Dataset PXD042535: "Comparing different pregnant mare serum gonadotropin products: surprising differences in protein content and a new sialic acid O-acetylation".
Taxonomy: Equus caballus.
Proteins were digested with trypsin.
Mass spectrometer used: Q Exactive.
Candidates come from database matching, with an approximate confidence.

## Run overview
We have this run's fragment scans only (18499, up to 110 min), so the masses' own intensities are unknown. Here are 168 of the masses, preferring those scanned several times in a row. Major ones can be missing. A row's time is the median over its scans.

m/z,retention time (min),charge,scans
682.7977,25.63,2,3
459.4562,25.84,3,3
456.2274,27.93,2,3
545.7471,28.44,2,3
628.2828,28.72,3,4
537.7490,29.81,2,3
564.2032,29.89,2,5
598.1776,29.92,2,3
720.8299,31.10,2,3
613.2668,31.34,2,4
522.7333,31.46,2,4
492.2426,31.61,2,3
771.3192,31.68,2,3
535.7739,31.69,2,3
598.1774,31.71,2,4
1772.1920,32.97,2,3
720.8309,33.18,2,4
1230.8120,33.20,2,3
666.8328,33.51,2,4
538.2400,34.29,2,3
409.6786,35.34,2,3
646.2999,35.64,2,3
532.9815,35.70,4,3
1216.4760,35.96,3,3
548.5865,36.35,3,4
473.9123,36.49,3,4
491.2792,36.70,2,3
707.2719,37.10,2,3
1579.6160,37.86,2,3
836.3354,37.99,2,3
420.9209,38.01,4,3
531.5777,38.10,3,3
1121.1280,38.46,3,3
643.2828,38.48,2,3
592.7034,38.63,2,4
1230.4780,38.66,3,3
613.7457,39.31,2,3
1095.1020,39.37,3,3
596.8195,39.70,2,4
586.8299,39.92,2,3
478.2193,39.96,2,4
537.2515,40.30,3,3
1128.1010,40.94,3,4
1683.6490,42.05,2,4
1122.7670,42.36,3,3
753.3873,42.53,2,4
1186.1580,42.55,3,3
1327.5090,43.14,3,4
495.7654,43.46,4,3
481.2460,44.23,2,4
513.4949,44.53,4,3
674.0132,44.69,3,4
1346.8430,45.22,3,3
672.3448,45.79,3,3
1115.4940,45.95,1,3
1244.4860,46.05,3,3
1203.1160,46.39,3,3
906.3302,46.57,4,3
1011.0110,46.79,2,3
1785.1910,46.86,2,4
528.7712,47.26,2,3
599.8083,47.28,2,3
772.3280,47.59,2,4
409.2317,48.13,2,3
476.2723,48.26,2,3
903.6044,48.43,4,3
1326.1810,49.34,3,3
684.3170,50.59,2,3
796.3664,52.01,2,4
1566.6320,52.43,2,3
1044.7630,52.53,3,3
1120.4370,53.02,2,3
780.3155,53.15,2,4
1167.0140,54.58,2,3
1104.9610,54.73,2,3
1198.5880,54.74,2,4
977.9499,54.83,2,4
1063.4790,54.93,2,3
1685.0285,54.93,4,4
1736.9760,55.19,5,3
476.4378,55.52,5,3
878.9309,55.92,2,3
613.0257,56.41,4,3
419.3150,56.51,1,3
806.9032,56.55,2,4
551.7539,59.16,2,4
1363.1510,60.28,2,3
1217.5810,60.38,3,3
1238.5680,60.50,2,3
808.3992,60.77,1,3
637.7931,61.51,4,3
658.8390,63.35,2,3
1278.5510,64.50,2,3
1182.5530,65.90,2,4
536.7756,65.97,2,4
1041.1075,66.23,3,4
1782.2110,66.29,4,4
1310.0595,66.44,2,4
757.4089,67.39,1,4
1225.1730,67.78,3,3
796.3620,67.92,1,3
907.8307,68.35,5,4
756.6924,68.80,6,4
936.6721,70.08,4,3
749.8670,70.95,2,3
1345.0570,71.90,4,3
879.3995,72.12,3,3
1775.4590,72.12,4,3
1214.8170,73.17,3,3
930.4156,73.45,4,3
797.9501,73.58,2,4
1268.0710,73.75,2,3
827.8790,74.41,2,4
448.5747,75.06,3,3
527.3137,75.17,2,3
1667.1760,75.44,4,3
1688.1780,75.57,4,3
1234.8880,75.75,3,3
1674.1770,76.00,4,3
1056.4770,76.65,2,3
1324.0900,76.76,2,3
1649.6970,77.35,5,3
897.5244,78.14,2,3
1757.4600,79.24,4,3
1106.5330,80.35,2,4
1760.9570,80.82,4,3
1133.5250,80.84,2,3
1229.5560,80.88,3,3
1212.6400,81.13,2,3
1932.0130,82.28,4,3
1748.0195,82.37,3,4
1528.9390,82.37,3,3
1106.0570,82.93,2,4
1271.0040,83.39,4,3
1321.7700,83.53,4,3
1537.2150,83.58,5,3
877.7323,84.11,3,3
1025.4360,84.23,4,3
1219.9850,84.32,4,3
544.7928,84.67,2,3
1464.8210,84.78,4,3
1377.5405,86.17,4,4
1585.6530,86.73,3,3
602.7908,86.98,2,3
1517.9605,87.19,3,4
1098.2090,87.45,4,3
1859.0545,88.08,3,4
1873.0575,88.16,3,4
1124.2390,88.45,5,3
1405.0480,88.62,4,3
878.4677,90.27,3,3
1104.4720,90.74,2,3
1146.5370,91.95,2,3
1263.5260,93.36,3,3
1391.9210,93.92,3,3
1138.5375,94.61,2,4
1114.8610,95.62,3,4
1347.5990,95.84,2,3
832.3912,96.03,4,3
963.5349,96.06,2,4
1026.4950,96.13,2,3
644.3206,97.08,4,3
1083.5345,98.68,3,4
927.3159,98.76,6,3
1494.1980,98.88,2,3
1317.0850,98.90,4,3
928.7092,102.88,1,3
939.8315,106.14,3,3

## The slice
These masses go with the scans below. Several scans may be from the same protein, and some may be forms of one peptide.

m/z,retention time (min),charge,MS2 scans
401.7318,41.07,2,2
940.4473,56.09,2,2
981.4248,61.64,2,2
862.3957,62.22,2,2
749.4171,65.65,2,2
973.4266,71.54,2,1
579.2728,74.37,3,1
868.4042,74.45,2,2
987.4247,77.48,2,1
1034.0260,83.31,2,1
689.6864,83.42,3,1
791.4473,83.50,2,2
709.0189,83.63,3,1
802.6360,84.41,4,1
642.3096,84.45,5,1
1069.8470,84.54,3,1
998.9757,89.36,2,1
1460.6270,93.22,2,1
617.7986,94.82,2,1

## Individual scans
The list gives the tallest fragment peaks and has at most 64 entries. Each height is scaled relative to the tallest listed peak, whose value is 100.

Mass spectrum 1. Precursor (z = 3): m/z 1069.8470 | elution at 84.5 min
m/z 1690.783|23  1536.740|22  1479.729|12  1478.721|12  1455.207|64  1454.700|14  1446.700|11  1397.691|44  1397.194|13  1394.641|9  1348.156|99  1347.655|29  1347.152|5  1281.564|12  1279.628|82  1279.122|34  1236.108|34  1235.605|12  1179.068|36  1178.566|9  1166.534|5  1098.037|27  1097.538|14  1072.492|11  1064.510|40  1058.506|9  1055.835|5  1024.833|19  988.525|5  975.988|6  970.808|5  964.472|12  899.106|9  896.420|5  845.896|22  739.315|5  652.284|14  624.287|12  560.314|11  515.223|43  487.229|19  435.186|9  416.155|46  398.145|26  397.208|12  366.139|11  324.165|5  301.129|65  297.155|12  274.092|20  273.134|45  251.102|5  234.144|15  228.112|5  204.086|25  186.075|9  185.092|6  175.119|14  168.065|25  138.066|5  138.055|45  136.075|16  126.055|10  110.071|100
Rank 1: HYDVHSLYGWSQTRPTYEAVQEVTGQR
Conf.: 90%
Explained peaks: immonium H 110.07, immonium Y 136.08, y1 175.12, a2 273.13, b2 301.13, internal VHS 324.17, b3-H2O 398.15, b3 416.16, a4 487.23, b4 515.22, y5 560.31, a5 624.29, b5 652.28, b6 739.32, b9 1072.49, y20^2 1178.57, y11 1279.63, y23^2 1347.15

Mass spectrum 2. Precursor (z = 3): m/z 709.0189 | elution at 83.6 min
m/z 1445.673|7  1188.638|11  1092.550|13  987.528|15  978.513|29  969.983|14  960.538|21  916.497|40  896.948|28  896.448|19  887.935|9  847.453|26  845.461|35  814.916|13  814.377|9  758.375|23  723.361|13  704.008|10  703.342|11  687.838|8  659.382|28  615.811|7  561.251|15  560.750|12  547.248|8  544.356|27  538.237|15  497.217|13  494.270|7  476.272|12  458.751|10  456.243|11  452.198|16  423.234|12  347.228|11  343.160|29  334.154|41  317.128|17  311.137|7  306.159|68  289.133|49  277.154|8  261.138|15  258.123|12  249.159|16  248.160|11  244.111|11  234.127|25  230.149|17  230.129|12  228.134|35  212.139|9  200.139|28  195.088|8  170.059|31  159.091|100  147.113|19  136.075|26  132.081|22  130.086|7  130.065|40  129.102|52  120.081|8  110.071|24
Rank 1: WAGHWLGDNTAAWDQLRK
Conf.: 99%
Explained peaks: immonium H 110.07, y1-H2O 129.10, y1-NH3 130.09, y1 147.11, immonium W 159.09, y3-NH3^2 200.14, a2 230.13, b2 258.12, y6^2 423.23, y7^2 458.75, y8^2 494.27, y4 544.36, b10-H2O^2 560.75, b10-H2O^2+i 561.25, y5 659.38, y12^2 687.84, p-NH3^3 703.34, y6 845.46, y15-H2O^2 896.95, y7 916.50, y17^2 969.98, y8 987.53

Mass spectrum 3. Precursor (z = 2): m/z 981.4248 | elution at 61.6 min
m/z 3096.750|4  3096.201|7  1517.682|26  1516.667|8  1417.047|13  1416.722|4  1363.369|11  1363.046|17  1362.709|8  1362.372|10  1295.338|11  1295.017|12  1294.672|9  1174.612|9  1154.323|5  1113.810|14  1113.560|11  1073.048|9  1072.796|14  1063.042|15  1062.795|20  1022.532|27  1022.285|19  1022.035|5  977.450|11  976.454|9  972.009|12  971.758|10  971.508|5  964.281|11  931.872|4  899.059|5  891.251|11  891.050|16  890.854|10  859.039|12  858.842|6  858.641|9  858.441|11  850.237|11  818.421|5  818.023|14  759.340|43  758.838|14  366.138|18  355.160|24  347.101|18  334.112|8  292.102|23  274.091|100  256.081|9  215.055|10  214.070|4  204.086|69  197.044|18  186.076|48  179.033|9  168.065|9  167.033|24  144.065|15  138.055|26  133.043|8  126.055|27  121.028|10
Rank 1: GEC(+57.02)VPGEQEPEPM(+15.99)PFSR
Conf.: 60%
Explained peaks: immonium C(cam) 133.04, b3 347.10, y13^2 758.84, y8 976.45, y8+i 977.45, y13 1516.67

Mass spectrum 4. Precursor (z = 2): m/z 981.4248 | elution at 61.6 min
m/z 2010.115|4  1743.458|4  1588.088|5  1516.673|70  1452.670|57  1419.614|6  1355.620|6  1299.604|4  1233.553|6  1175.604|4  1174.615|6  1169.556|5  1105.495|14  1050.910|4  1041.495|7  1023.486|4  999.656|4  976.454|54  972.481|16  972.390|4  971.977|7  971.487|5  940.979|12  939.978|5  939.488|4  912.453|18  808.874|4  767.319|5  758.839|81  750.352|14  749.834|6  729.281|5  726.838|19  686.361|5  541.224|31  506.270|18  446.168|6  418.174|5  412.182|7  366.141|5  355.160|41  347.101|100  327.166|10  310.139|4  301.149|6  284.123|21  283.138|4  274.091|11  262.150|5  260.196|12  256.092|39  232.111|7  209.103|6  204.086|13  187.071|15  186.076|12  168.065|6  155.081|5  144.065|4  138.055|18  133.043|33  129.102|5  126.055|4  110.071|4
Rank 1: GEC(+57.02)VPGEQEPEPM(+15.99)PFSR
Conf.: 99%
Explained peaks: immonium C(cam) 133.04, internal PG 155.08, b2 187.07, y2 262.15, internal PGE 284.12, b3 347.10, internal QEP 355.16, internal PGEQ 412.18, a4 418.17, b4 446.17, y4 506.27, internal PGEQE 541.22, y6-CH4SO 686.36, y13-CH4SO^2 726.84, b7 729.28, y13-H2O^2 749.83, y6 750.35, y13^2 758.84, y8-CH4SO 912.45, y8 976.45, y9-CH4SO 1041.50, y9 1105.50, y10-CH4SO 1169.56, y10 1233.55, y12-CH4SO 1355.62, y12 1419.61, y13-CH4SO 1452.67, y13 1516.67

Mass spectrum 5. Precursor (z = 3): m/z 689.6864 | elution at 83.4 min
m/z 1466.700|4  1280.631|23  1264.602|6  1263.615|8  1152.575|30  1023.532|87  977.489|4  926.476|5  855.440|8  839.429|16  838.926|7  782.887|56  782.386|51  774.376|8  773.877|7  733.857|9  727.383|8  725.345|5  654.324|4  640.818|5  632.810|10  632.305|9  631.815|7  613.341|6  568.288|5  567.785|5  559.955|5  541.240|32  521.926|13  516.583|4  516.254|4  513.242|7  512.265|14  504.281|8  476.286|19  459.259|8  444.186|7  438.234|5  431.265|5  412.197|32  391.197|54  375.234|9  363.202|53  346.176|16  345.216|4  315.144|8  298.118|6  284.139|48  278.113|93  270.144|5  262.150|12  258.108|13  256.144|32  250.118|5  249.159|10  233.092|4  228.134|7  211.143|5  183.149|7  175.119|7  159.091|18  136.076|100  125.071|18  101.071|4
Rank 1: GGYILPWQEPAQNTHLSR
Conf.: 98%
Explained peaks: immonium Q 101.07, immonium Y 136.08, immonium W 159.09, y1 175.12, internal LP-CO 183.15, internal LP 211.14, a3 250.12, internal PW-CO 256.14, internal QE 258.11, y2 262.15, b3 278.11, internal PW 284.14, internal WQ 315.14, a4 363.20, y3 375.23, b4 391.20, internal PWQ 412.20, internal WQE 444.19, a5 476.29, b5 504.28, y9^2 512.27, internal PWQE 541.24, y10-H2O^2 567.79, y10-H2O^2+i 568.29, y5 613.34, y11-H2O^2 631.82, y11-NH3^2 632.31, y11-NH3^2+i 632.81, y11^2 640.82, y12-NH3^2 725.35, y6 727.38, y12^2 733.86, y13-NH3^2 773.88, y13-NH3^2+i 774.38, y13^2 782.39, y13^2+i 782.89, y14^2 838.93, y7 855.44, y8 926.48, y9 1023.53, y10 1152.58, y11-NH3 1263.62, y11 1280.63, y12 1466.70

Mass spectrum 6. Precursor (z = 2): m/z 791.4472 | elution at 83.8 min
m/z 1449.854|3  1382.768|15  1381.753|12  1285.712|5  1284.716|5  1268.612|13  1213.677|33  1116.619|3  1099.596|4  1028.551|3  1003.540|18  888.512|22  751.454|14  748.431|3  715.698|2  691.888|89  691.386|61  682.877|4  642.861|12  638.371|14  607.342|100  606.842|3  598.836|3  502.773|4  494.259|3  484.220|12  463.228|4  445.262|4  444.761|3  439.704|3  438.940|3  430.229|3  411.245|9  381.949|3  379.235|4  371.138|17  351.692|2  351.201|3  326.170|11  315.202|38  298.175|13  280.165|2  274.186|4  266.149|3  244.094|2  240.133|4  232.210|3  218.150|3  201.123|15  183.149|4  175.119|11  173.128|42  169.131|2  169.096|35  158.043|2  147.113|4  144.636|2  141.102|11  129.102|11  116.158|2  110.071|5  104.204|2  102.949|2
Rank 1: SLPAPLDHINLHVR
Conf.: 99%
Explained peaks: immonium H 110.07, internal PA-CO 141.10, internal PA 169.10, a2 173.13, y1 175.12, b2 201.12, internal PAP 266.15, y2 274.19, b3-H2O 280.17, b3 298.18, internal PLD 326.17, b4-H2O 351.20, internal LPAP 379.24, y3 411.25, y7^2 444.76, internal PLDH 463.23, internal PAPLD 494.26, y10^2 607.34, y5 638.37, y11^2 642.86, y12-NH3^2 682.88, y12^2 691.39, y12^2+i 691.89, y6 751.45, y7 888.51, y8 1003.54, y9-NH3 1099.60, y9 1116.62, y10 1213.68, y11 1284.72, y11+i 1285.71, y12 1381.75, y12+i 1382.77

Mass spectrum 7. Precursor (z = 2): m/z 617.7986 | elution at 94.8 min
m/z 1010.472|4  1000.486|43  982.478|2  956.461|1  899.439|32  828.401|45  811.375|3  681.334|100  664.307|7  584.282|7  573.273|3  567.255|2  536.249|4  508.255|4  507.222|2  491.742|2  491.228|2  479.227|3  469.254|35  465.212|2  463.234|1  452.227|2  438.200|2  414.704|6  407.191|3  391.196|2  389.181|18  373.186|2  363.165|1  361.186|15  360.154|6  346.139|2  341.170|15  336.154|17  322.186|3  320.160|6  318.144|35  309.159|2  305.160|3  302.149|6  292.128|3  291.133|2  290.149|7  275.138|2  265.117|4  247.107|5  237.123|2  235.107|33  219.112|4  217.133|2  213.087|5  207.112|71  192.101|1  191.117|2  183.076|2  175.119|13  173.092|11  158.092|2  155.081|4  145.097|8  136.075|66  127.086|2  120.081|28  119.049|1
Rank 1: AYTAFPDFFR
Conf.: 99%
Explained peaks: immonium F 120.08, immonium Y 136.08, internal TA-CO 145.10, internal TA-H2O 155.08, y1-NH3 158.09, internal TA 173.09, y1 175.12, internal AF-CO 191.12, a2 207.11, internal PD 213.09, internal AF 219.11, b2 235.11, internal YT-CO 237.12, internal YT-H2O 247.11, internal YT 265.12, internal TAF-H2O 302.15, y2-NH3 305.16, b3-H2O 318.14, internal TAF 320.16, y2 322.19, b3 336.15, y5^2 341.17, internal FPD 360.15, b4-H2O 389.18, b4 407.19, y6^2 414.70, y3-NH3 452.23, y3 469.25, y8-H2O^2 491.74, internal FPDF 507.22, b5-H2O 536.25, y4-NH3 567.26, y9-H2O^2 573.27, y4 584.28, y5-NH3 664.31, y5 681.33, y6-NH3 811.38, y6 828.40, y7 899.44, y8-H2O 982.48, y8 1000.49

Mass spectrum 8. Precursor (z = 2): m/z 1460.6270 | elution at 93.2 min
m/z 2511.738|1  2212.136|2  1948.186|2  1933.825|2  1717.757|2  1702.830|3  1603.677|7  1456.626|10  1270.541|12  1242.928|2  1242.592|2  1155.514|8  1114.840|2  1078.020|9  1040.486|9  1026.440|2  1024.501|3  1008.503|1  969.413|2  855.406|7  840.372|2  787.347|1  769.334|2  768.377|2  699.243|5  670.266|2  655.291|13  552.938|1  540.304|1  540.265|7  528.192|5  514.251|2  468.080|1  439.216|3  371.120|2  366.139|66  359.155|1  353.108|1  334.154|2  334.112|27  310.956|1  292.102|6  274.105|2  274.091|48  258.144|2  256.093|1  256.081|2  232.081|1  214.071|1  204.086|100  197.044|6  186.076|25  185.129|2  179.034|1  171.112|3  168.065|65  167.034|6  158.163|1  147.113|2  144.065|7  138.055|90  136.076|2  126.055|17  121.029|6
Rank 1: VALDDDGTAEGC(+57.02)LFWDDGQSIDTYEK
Conf.: 99%
Explained peaks: immonium Y 136.08, y1 147.11, b2 171.11, y2-H2O 258.14, y3 439.22, b5 514.25, y4 540.27, y5 655.29, y6 768.38, b8-H2O 769.33, b8 787.35, b9-H2O 840.37, y7 855.41, b10-H2O 969.41, b11-H2O 1026.44, y9 1040.49, y10 1155.51, y11 1270.54, y12 1456.63, y13 1603.68, y16 1933.83

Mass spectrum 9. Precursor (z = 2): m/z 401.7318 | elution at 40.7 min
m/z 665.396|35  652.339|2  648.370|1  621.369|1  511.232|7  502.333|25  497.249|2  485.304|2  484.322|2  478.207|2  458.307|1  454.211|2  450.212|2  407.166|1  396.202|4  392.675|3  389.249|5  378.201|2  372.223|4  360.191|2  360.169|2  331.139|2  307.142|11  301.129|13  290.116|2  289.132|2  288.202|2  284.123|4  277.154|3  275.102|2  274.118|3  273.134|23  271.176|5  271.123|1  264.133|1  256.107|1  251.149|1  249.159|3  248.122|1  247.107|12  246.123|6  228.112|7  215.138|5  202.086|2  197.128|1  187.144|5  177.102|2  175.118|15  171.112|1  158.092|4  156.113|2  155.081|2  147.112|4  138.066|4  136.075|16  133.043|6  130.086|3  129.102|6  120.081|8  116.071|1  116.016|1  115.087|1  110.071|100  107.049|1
Rank 1: no peptide assigned

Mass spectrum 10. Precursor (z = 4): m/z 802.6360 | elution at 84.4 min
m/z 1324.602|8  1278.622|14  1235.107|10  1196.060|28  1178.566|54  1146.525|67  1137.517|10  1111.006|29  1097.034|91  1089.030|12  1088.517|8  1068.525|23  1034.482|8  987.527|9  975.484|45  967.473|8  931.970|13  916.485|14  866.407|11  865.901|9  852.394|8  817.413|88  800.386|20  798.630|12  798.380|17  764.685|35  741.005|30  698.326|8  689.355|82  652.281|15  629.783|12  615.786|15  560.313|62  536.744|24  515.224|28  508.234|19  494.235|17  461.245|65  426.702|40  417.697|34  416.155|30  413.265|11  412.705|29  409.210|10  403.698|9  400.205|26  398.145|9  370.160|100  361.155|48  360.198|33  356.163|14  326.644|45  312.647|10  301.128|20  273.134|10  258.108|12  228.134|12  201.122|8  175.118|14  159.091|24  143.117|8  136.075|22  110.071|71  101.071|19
Same neutral mass as scan 1, in a different charge state and at about the same time. Recurring here: scan 1's b2, b3, b4, b5, y1, y5 and y20^2.
Rank 1: HYDVHSLYGWSQTRPTYEAVQEVTGQR
Conf.: 99%
Explained peaks: immonium Q 101.07, immonium H 110.07, immonium Y 136.08, immonium W 159.09, y1 175.12, internal SL 201.12, internal VQ 228.13, internal QE 258.11, a2 273.13, b2 301.13, b5^2 326.64, y3 360.20, b6-H2O^2 361.16, b6^2 370.16, b3-H2O 398.15, y7-H2O^2 400.21, y7^2 409.21, b3 416.16, b7-H2O^2 417.70, b7^2 426.70, y4 461.25, b8^2 508.23, b4 515.22, b9^2 536.74, y5 560.31, b10^2 629.78, b5 652.28, y6 689.36, b18^3 741.01, b19^3 764.69, p-NH3^4 798.38, p-NH3^4+i 798.63, y7-NH3 800.39, y7 817.41, b7 852.39, b14^2 865.90, b14^2+i 866.41, y8 916.49, y16^2 931.97, y17^2 975.48, y9 987.53, y18^2 1068.53, y19-NH3^2 1088.52, y19^2 1097.03, b18^2 1111.01, b19-H2O^2 1137.52, b19^2 1146.53, y20^2 1178.57, b20^2 1196.06, y21^2 1235.11, y22^2 1278.62, b22^2 1324.60

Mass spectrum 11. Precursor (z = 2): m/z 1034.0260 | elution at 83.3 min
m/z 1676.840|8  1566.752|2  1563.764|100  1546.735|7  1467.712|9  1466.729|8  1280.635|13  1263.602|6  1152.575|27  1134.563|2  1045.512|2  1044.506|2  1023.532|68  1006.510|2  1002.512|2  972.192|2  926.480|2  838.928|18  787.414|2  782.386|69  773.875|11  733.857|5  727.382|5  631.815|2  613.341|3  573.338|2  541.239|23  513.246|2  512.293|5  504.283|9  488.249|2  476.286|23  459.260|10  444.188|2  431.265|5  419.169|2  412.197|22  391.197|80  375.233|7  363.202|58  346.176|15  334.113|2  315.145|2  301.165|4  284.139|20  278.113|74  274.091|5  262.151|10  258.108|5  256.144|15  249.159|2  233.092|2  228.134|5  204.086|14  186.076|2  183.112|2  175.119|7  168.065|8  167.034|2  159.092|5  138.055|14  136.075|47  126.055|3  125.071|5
Same neutral mass as scan 5, at another charge and at about the same time. The peaks in common include that scan's y6, y8, y9, y10, y11, y12^2, y13^2 and y14^2.
Rank 1: GGYILPWQEPAQNTHLSR
Conf.: 99%
Explained peaks: immonium Y 136.08, immonium W 159.09, y1 175.12, internal PW-CO 256.14, internal QE 258.11, y2 262.15, b3 278.11, internal PW 284.14, internal WQ 315.15, a4 363.20, y3 375.23, b4 391.20, internal PWQ 412.20, internal WQE 444.19, a5 476.29, b5 504.28, y4 512.29, internal PWQE 541.24, y5 613.34, y11-H2O^2 631.82, y6 727.38, y12^2 733.86, y13-NH3^2 773.88, y13^2 782.39, b7 787.41, y14^2 838.93, y8 926.48, y9-NH3 1006.51, y9 1023.53, b9 1044.51, b9+i 1045.51, y10-H2O 1134.56, y10 1152.58, y11-NH3 1263.60, y11 1280.64, y13-NH3 1546.74, y13 1563.76, y14 1676.84

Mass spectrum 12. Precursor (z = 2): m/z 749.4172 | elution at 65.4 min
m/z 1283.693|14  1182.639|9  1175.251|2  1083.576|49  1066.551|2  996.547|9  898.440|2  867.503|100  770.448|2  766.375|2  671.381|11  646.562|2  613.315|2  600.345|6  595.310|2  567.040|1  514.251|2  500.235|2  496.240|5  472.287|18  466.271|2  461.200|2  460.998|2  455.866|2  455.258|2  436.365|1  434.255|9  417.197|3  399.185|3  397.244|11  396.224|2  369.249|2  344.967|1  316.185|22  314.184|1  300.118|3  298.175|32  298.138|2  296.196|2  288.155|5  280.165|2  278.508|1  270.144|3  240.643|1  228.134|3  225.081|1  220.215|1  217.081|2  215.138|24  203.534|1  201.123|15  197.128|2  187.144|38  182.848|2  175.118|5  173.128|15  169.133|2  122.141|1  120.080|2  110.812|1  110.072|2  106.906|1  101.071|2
Rank 1: TITVSEPVAQPSIR
Conf.: 99%
Explained peaks: immonium Q 101.07, internal TV-CO 173.13, y1 175.12, a2 187.14, b2-H2O 197.13, internal TV 201.12, b2 215.14, internal SE 217.08, internal TVS-H2O 270.14, internal TVS 288.16, b3-H2O 298.18, b3 316.19, internal PVAQ 396.22, b4-H2O 397.24, internal TVSE 417.20, y8^2 434.26, y4-NH3 455.26, y4 472.29, y5 600.35, b6-H2O 613.32, y6 671.38, y7 770.45, y8 867.50, y9 996.55, y10-NH3 1066.55, y10 1083.58, y11 1182.64, y12 1283.69

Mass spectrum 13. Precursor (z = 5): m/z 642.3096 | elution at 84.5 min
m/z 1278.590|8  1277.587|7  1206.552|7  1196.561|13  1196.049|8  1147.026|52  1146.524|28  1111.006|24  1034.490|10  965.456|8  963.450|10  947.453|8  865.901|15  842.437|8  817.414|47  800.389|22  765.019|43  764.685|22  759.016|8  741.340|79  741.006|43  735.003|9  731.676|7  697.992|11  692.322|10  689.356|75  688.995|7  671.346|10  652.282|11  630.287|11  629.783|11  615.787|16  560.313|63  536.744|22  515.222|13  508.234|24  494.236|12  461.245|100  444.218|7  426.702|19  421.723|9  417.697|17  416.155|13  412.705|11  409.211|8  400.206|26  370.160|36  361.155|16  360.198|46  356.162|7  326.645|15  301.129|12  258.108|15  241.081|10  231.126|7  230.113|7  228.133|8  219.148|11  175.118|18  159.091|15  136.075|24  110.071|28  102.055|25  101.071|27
Same neutral mass as scan 10, in a different charge state and at about the same time. Shared peaks include scan 10's b20^2, y1, y3, y4, y5, y6, y7 and y7^2.
Rank 1: HYDVHSLYGWSQTRPTYEAVQEVTGQR
Conf.: 99%
Explained peaks: immonium Q 101.07, immonium E 102.06, immonium H 110.07, immonium Y 136.08, immonium W 159.09, y1 175.12, internal VQ 228.13, internal QT 230.11, y4^2 231.13, internal QE 258.11, b2 301.13, b5^2 326.65, y3 360.20, b6-H2O^2 361.16, b6^2 370.16, y7-H2O^2 400.21, y7^2 409.21, b3 416.16, b7-H2O^2 417.70, b7^2 426.70, y4-NH3 444.22, y4 461.25, b8^2 508.23, b4 515.22, b9^2 536.74, y5 560.31, b10^2 629.78, b10^2+i 630.29, b5 652.28, y6-H2O 671.35, y6 689.36, b17^3 697.99, b18^3 741.01, b18^3+i 741.34, b19^3 764.69, b19^3+i 765.02, y7-NH3 800.39, y7 817.41, b14^2 865.90, b18^2 1111.01, b19^2 1146.52, b19^2+i 1147.03, b20^2 1196.05, b20^2+i 1196.56

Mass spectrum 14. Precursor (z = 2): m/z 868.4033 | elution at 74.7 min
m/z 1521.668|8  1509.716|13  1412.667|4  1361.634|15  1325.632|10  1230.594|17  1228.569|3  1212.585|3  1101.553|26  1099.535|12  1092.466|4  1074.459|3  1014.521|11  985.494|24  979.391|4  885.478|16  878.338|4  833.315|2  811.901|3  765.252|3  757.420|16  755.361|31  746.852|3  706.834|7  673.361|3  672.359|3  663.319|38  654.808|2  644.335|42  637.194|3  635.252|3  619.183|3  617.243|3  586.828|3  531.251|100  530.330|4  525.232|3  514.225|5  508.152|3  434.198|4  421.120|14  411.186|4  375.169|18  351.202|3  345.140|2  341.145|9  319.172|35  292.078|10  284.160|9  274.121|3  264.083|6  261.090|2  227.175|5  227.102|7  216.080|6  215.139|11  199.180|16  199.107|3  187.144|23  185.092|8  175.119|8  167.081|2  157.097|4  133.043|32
Rank 1: TLC(+57.02)MESEQILPDGSR
Conf.: 99%
Explained peaks: immonium C(cam) 133.04, y1 175.12, a2 187.14, b2 215.14, internal ME 261.09, internal C(+57.02)M-CO 264.08, internal LC(+57.02) 274.12, internal C(+57.02)M 292.08, y3 319.17, internal SEQ 345.14, b3 375.17, internal C(+57.02)ME 421.12, y4 434.20, internal C(+57.02)MES 508.15, y5-NH3 514.23, y5 531.25, b5-H2O 617.24, b5 635.25, y6 644.34, y7 757.42, b7-H2O 833.32, y8 885.48, b8 979.39, y9 1014.52, b9-H2O 1074.46, b9 1092.47, y10 1101.55, y11-H2O 1212.59, y11 1230.59, y12 1361.63, y13 1521.67
Another precursor seems to contribute: IIPSPENPNEDILER [z=2] - b2 227.18, y4 530.33, y8 985.49, y9 1099.54, y11 1325.63, y12 1412.67, y13 1509.72

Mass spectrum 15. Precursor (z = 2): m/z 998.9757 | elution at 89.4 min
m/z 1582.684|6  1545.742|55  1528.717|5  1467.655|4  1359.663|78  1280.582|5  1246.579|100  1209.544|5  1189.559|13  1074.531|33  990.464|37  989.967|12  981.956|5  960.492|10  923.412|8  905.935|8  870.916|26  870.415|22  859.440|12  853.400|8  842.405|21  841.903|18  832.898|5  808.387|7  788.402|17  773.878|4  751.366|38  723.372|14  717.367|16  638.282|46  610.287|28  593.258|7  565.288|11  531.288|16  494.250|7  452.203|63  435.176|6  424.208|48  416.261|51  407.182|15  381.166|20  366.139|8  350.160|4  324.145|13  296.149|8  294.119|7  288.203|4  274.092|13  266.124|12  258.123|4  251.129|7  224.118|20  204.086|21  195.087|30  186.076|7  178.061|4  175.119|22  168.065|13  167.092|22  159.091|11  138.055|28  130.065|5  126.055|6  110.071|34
Against scan 2, the neutral mass is about 128.10 Da lighter. Shared peaks include scan 2's b2. Shifted by that mass: that scan's y4 to 416.26 (y3 here), y5 to 531.29 (y4 here), y6 to 717.37 (y5 here), y7 to 788.40 (y6 here), y8 to 859.44 (y7 here).
Rank 1: WAGHWLGDNTAAWDQLR
Conf.: 99%
Explained peaks: immonium H 110.07, immonium W 159.09, internal GH-CO 167.09, y1 175.12, internal GH 195.09, b2 258.12, internal AGH 266.12, y2 288.20, internal HW-CO 296.15, internal HW 324.15, internal GHW 381.17, y3 416.26, a4 424.21, b4 452.20, internal GHWL 494.25, y4 531.29, a5 610.29, b5 638.28, y5 717.37, a6 723.37, b6 751.37, y6 788.40, b7 808.39, y14-H2O^2 832.90, y14^2 841.90, y14^2+i 842.41, y7 859.44, y15^2 870.42, y15^2+i 870.92, y16^2 905.94, b8 923.41, y8 960.49, p-H2O^2 989.97, p-NH3^2 990.46, y9 1074.53, y10 1189.56, b11 1209.54, y11 1246.58, b12 1280.58, y12 1359.66, y13-NH3 1528.72, y13 1545.74

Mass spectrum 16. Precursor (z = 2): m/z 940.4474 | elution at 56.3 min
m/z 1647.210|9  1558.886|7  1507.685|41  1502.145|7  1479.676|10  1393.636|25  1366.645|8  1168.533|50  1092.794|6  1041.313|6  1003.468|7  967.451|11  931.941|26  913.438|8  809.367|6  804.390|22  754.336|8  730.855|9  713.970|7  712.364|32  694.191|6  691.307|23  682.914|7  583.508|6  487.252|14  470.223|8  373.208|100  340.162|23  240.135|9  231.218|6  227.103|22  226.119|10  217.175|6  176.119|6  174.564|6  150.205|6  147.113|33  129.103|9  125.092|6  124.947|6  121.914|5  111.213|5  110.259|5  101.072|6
Rank 1: REFEELYSNPQNPEK
Conf.: 99%
Explained peaks: immonium Q 101.07, y1-H2O 129.10, y1 147.11, internal PQ 226.12, internal PE 227.10, internal NPQ 340.16, y3 373.21, y4-NH3 470.22, y4 487.25, b5 691.31, y6 712.36, b6 804.39, y8 913.44, p-NH3^2 931.94, b7 967.45, b9 1168.53, b11 1393.64, b12 1507.69

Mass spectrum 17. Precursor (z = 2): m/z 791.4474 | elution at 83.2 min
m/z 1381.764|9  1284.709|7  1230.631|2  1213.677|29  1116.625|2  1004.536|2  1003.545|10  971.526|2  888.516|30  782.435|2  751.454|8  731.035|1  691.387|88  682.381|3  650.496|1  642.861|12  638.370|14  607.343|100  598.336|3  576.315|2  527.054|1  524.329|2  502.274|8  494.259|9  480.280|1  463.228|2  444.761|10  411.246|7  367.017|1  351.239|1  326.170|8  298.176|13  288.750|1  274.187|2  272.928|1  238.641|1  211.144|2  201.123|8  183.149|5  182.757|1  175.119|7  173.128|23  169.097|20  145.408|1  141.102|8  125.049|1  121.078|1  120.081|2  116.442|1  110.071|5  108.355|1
Same precursor as scan 6. Recurring here: scan 6's y8, y9, y10, y10^2, y11, y11^2, y12 and y12^2.
Rank 1: SLPAPLDHINLHVR
Conf.: 99%
Explained peaks: immonium H 110.07, internal PA-CO 141.10, internal PA 169.10, a2 173.13, y1 175.12, internal LP-CO 183.15, b2 201.12, internal LP 211.14, y2 274.19, b3 298.18, internal PLD 326.17, y3 411.25, y7^2 444.76, internal PLDH 463.23, internal PAPLD 494.26, y8^2 502.27, y4 524.33, internal PLDHI 576.32, y10-H2O^2 598.34, y10^2 607.34, y5 638.37, y11^2 642.86, y12-H2O^2 682.38, y12^2 691.39, y6 751.45, p-H2O^2 782.44, y7 888.52, y8 1003.55, y9 1116.63, y10 1213.68, y11 1284.71, y12 1381.76

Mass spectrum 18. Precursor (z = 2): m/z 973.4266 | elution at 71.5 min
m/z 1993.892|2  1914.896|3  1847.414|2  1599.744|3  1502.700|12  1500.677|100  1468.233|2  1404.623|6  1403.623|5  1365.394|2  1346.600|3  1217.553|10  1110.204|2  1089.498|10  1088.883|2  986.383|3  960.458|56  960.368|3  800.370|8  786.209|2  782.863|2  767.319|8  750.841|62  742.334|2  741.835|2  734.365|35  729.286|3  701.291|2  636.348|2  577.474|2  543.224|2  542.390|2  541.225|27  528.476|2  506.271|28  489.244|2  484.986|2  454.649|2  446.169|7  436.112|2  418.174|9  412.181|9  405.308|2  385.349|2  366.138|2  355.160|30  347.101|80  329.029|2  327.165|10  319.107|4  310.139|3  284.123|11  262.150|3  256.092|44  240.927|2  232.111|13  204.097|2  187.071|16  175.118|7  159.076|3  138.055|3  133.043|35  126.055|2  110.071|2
Relative to scan 4, this peptide measures about 16.00 Da lighter. The peaks in common include that scan's b2, b3, b4, b7, y2 and y4. Moved by the same mass: scan 4's y6 to 734.37, y8 to 960.46, y9 to 1089.50, y10 to 1217.55, y12 to 1403.62.
Rank 1: GEC(+57.02)VPGEQEPEPMPFSR
Conf.: 99%
Explained peaks: immonium C(cam) 133.04, a2 159.08, y1 175.12, b2 187.07, y2 262.15, internal PGE 284.12, a3 319.11, b3 347.10, internal QEP 355.16, internal PGEQ 412.18, a4 418.17, b4 446.17, y4-NH3 489.24, y4 506.27, internal PGEQE 541.23, b5 543.22, a7 701.29, b7 729.29, y6 734.37, y13-H2O^2 741.84, y13-NH3^2 742.33, y13^2 750.84, y14^2 800.37, y8 960.46, b9 986.38, y9 1089.50, y10 1217.55, y11 1346.60, y12 1403.62, y12+i 1404.62, y13 1500.68, y14 1599.74

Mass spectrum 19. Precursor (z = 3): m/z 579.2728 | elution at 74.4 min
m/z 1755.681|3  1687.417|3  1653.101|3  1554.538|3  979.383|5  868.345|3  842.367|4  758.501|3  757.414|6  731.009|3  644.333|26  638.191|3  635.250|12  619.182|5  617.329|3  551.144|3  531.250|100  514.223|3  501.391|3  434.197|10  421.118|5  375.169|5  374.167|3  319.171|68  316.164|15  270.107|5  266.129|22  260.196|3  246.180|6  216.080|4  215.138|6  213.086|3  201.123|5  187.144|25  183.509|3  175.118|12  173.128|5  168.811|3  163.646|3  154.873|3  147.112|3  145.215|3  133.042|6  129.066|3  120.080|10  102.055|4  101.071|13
The same neutral mass as scan 14, at another charge and at about the same time. Recurring here: that scan's b5, b8, y1, y3, y4, y5, y6 and y7.
Rank 1: TLC(+57.02)MESEQILPDGSR
Conf.: 99%
Explained peaks: immonium Q 101.07, immonium E 102.06, immonium C(cam) 133.04, y1 175.12, a2 187.14, internal PD 213.09, b2 215.14, y5^2 266.13, internal PDG 270.11, y3 319.17, b3 375.17, internal C(+57.02)ME 421.12, y4 434.20, y5-NH3 514.22, y5 531.25, b5 635.25, y6 644.33, y7 757.41, b8 979.38

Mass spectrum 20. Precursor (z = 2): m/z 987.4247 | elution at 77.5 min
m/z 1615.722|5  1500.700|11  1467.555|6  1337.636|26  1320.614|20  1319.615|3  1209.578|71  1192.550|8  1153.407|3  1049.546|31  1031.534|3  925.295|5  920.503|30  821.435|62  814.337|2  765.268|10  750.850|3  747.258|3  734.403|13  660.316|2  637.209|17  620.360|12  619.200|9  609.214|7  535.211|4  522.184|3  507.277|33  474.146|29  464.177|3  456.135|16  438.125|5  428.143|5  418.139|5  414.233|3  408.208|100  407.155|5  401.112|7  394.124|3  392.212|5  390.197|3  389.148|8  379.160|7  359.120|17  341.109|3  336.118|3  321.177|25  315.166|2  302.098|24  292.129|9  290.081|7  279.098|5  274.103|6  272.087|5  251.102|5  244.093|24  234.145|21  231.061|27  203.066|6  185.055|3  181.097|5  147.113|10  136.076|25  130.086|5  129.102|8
Rank 1: DDAGDYQC(+57.02)EVSNLVSSSK
Conf.: 99%
Explained peaks: y1-H2O 129.10, y1-NH3 130.09, immonium Y 136.08, y1 147.11, a2 203.07, b2 231.06, y2 234.15, internal DAG 244.09, internal DY-CO 251.10, a3 274.10, internal DY 279.10, internal C(+57.02)E 290.08, internal YQ 292.13, b3 302.10, internal SNL 315.17, y3 321.18, internal GDY 336.12, b4-H2O 341.11, b4 359.12, internal C(+57.02)EV 389.15, y4-H2O 390.20, internal DYQ 407.16, y4 408.21, internal VSNL 414.23, internal QC(+57.02)E 418.14, b5-H2O 456.14, internal GDYQ 464.18, b5 474.15, y5 507.28, a6 609.21, b6-H2O 619.20, y6 620.36, b6 637.21, y12-H2O^2 660.32, y7 734.40, b7-H2O 747.26, y13^2 750.85, b7 765.27, y8 821.44, y9 920.50, b8 925.30, y10-H2O 1031.53, y10 1049.55, b10 1153.41, y11-NH3 1192.55, y11 1209.58, y12-H2O 1319.62, y12-NH3 1320.61, y12 1337.64, b13 1467.56, y13 1500.70, y14 1615.72

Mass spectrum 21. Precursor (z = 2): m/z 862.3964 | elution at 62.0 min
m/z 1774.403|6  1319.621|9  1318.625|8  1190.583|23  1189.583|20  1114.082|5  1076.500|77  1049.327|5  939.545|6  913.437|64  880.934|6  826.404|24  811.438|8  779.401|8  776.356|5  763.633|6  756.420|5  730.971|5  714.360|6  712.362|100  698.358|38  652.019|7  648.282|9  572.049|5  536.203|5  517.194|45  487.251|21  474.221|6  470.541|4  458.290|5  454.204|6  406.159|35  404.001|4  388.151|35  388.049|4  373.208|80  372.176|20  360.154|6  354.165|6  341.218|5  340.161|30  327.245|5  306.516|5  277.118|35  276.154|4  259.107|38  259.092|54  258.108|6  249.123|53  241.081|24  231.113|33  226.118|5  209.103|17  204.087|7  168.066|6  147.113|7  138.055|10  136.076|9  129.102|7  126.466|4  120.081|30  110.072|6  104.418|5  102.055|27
Compared with scan 16, this peptide measures about 156.10 Da lighter. Shared peaks include that scan's y1, y3, y4, y6 and y8. Shifted by that mass: scan 16's b6 to 648.28 (b5 here).
Rank 1: EFEELYSNPQNPEK
Conf.: 99%
Explained peaks: a1 102.06, immonium F 120.08, y1-H2O 129.10, immonium Y 136.08, y1 147.11, internal PQ 226.12, internal EE-H2O 241.08, a2 249.12, internal EE 259.09, b2-H2O 259.11, y2 276.15, b2 277.12, internal NPQ 340.16, internal EEL-H2O 354.17, internal EEL 372.18, y3 373.21, b3-H2O 388.15, b3 406.16, internal NPQN 454.20, y4 487.25, b4-H2O 517.19, b5 648.28, y6 712.36, y7 826.40, y8 913.44, y9 1076.50, y10 1189.58, y10+i 1190.58, y11 1318.63, y11+i 1319.62

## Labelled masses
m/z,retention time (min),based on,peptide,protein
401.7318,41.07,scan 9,unlabelled,-
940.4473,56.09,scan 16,REFEELYSNPQNPEK,MGAM
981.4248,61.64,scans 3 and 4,GEC(+57.02)VPGEQEPEPM(+15.99)PFSR,AMBP
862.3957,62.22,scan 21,EFEELYSNPQNPEK,MGAM
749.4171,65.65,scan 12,TITVSEPVAQPSIR,Ig-like domain-containing protein (F6T1X0)
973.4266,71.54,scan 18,GEC(+57.02)VPGEQEPEPMPFSR,AMBP
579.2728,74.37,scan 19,TLC(+57.02)MESEQILPDGSR,MGAM
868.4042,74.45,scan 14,TLC(+57.02)MESEQILPDGSR,MGAM
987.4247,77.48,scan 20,DDAGDYQC(+57.02)EVSNLVSSSK,Ig-like domain-containing protein (F6T1X0)
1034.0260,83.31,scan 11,GGYILPWQEPAQNTHLSR,MGAM
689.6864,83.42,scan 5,GGYILPWQEPAQNTHLSR,MGAM
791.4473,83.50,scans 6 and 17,SLPAPLDHINLHVR,MGAM
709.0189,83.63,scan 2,WAGHWLGDNTAAWDQLRK,MGAM
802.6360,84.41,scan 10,HYDVHSLYGWSQTRPTYEAVQEVTGQR,MGAM
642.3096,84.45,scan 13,HYDVHSLYGWSQTRPTYEAVQEVTGQR,MGAM
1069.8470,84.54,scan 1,HYDVHSLYGWSQTRPTYEAVQEVTGQR,MGAM
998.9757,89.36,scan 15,WAGHWLGDNTAAWDQLR,MGAM
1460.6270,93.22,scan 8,VALDDDGTAEGC(+57.02)LFWDDGQSIDTYEK,MGAM
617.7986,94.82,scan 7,AYTAFPDFFR,MGAM

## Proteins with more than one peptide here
- Scans 1, 2, 5, 6, 7, 8, 10, 11, 13, 14, 15, 16, 17, 19 and 21: 10 peptides of Maltase-glucoamylase (MGAM, A0A3Q2LDB5). These scans cover residues 1406-1415, 1424-1438, 1489-1503, 1506-1532, 1547-1564, 1727-1758 and 1766-1791 of its 1885 residues.
- Scans 12 and 20: 2 peptides of Ig-like domain-containing protein (LOC100069277, F6T1X0). These scans cover residues 315-328 and 386-403 of its 450 residues.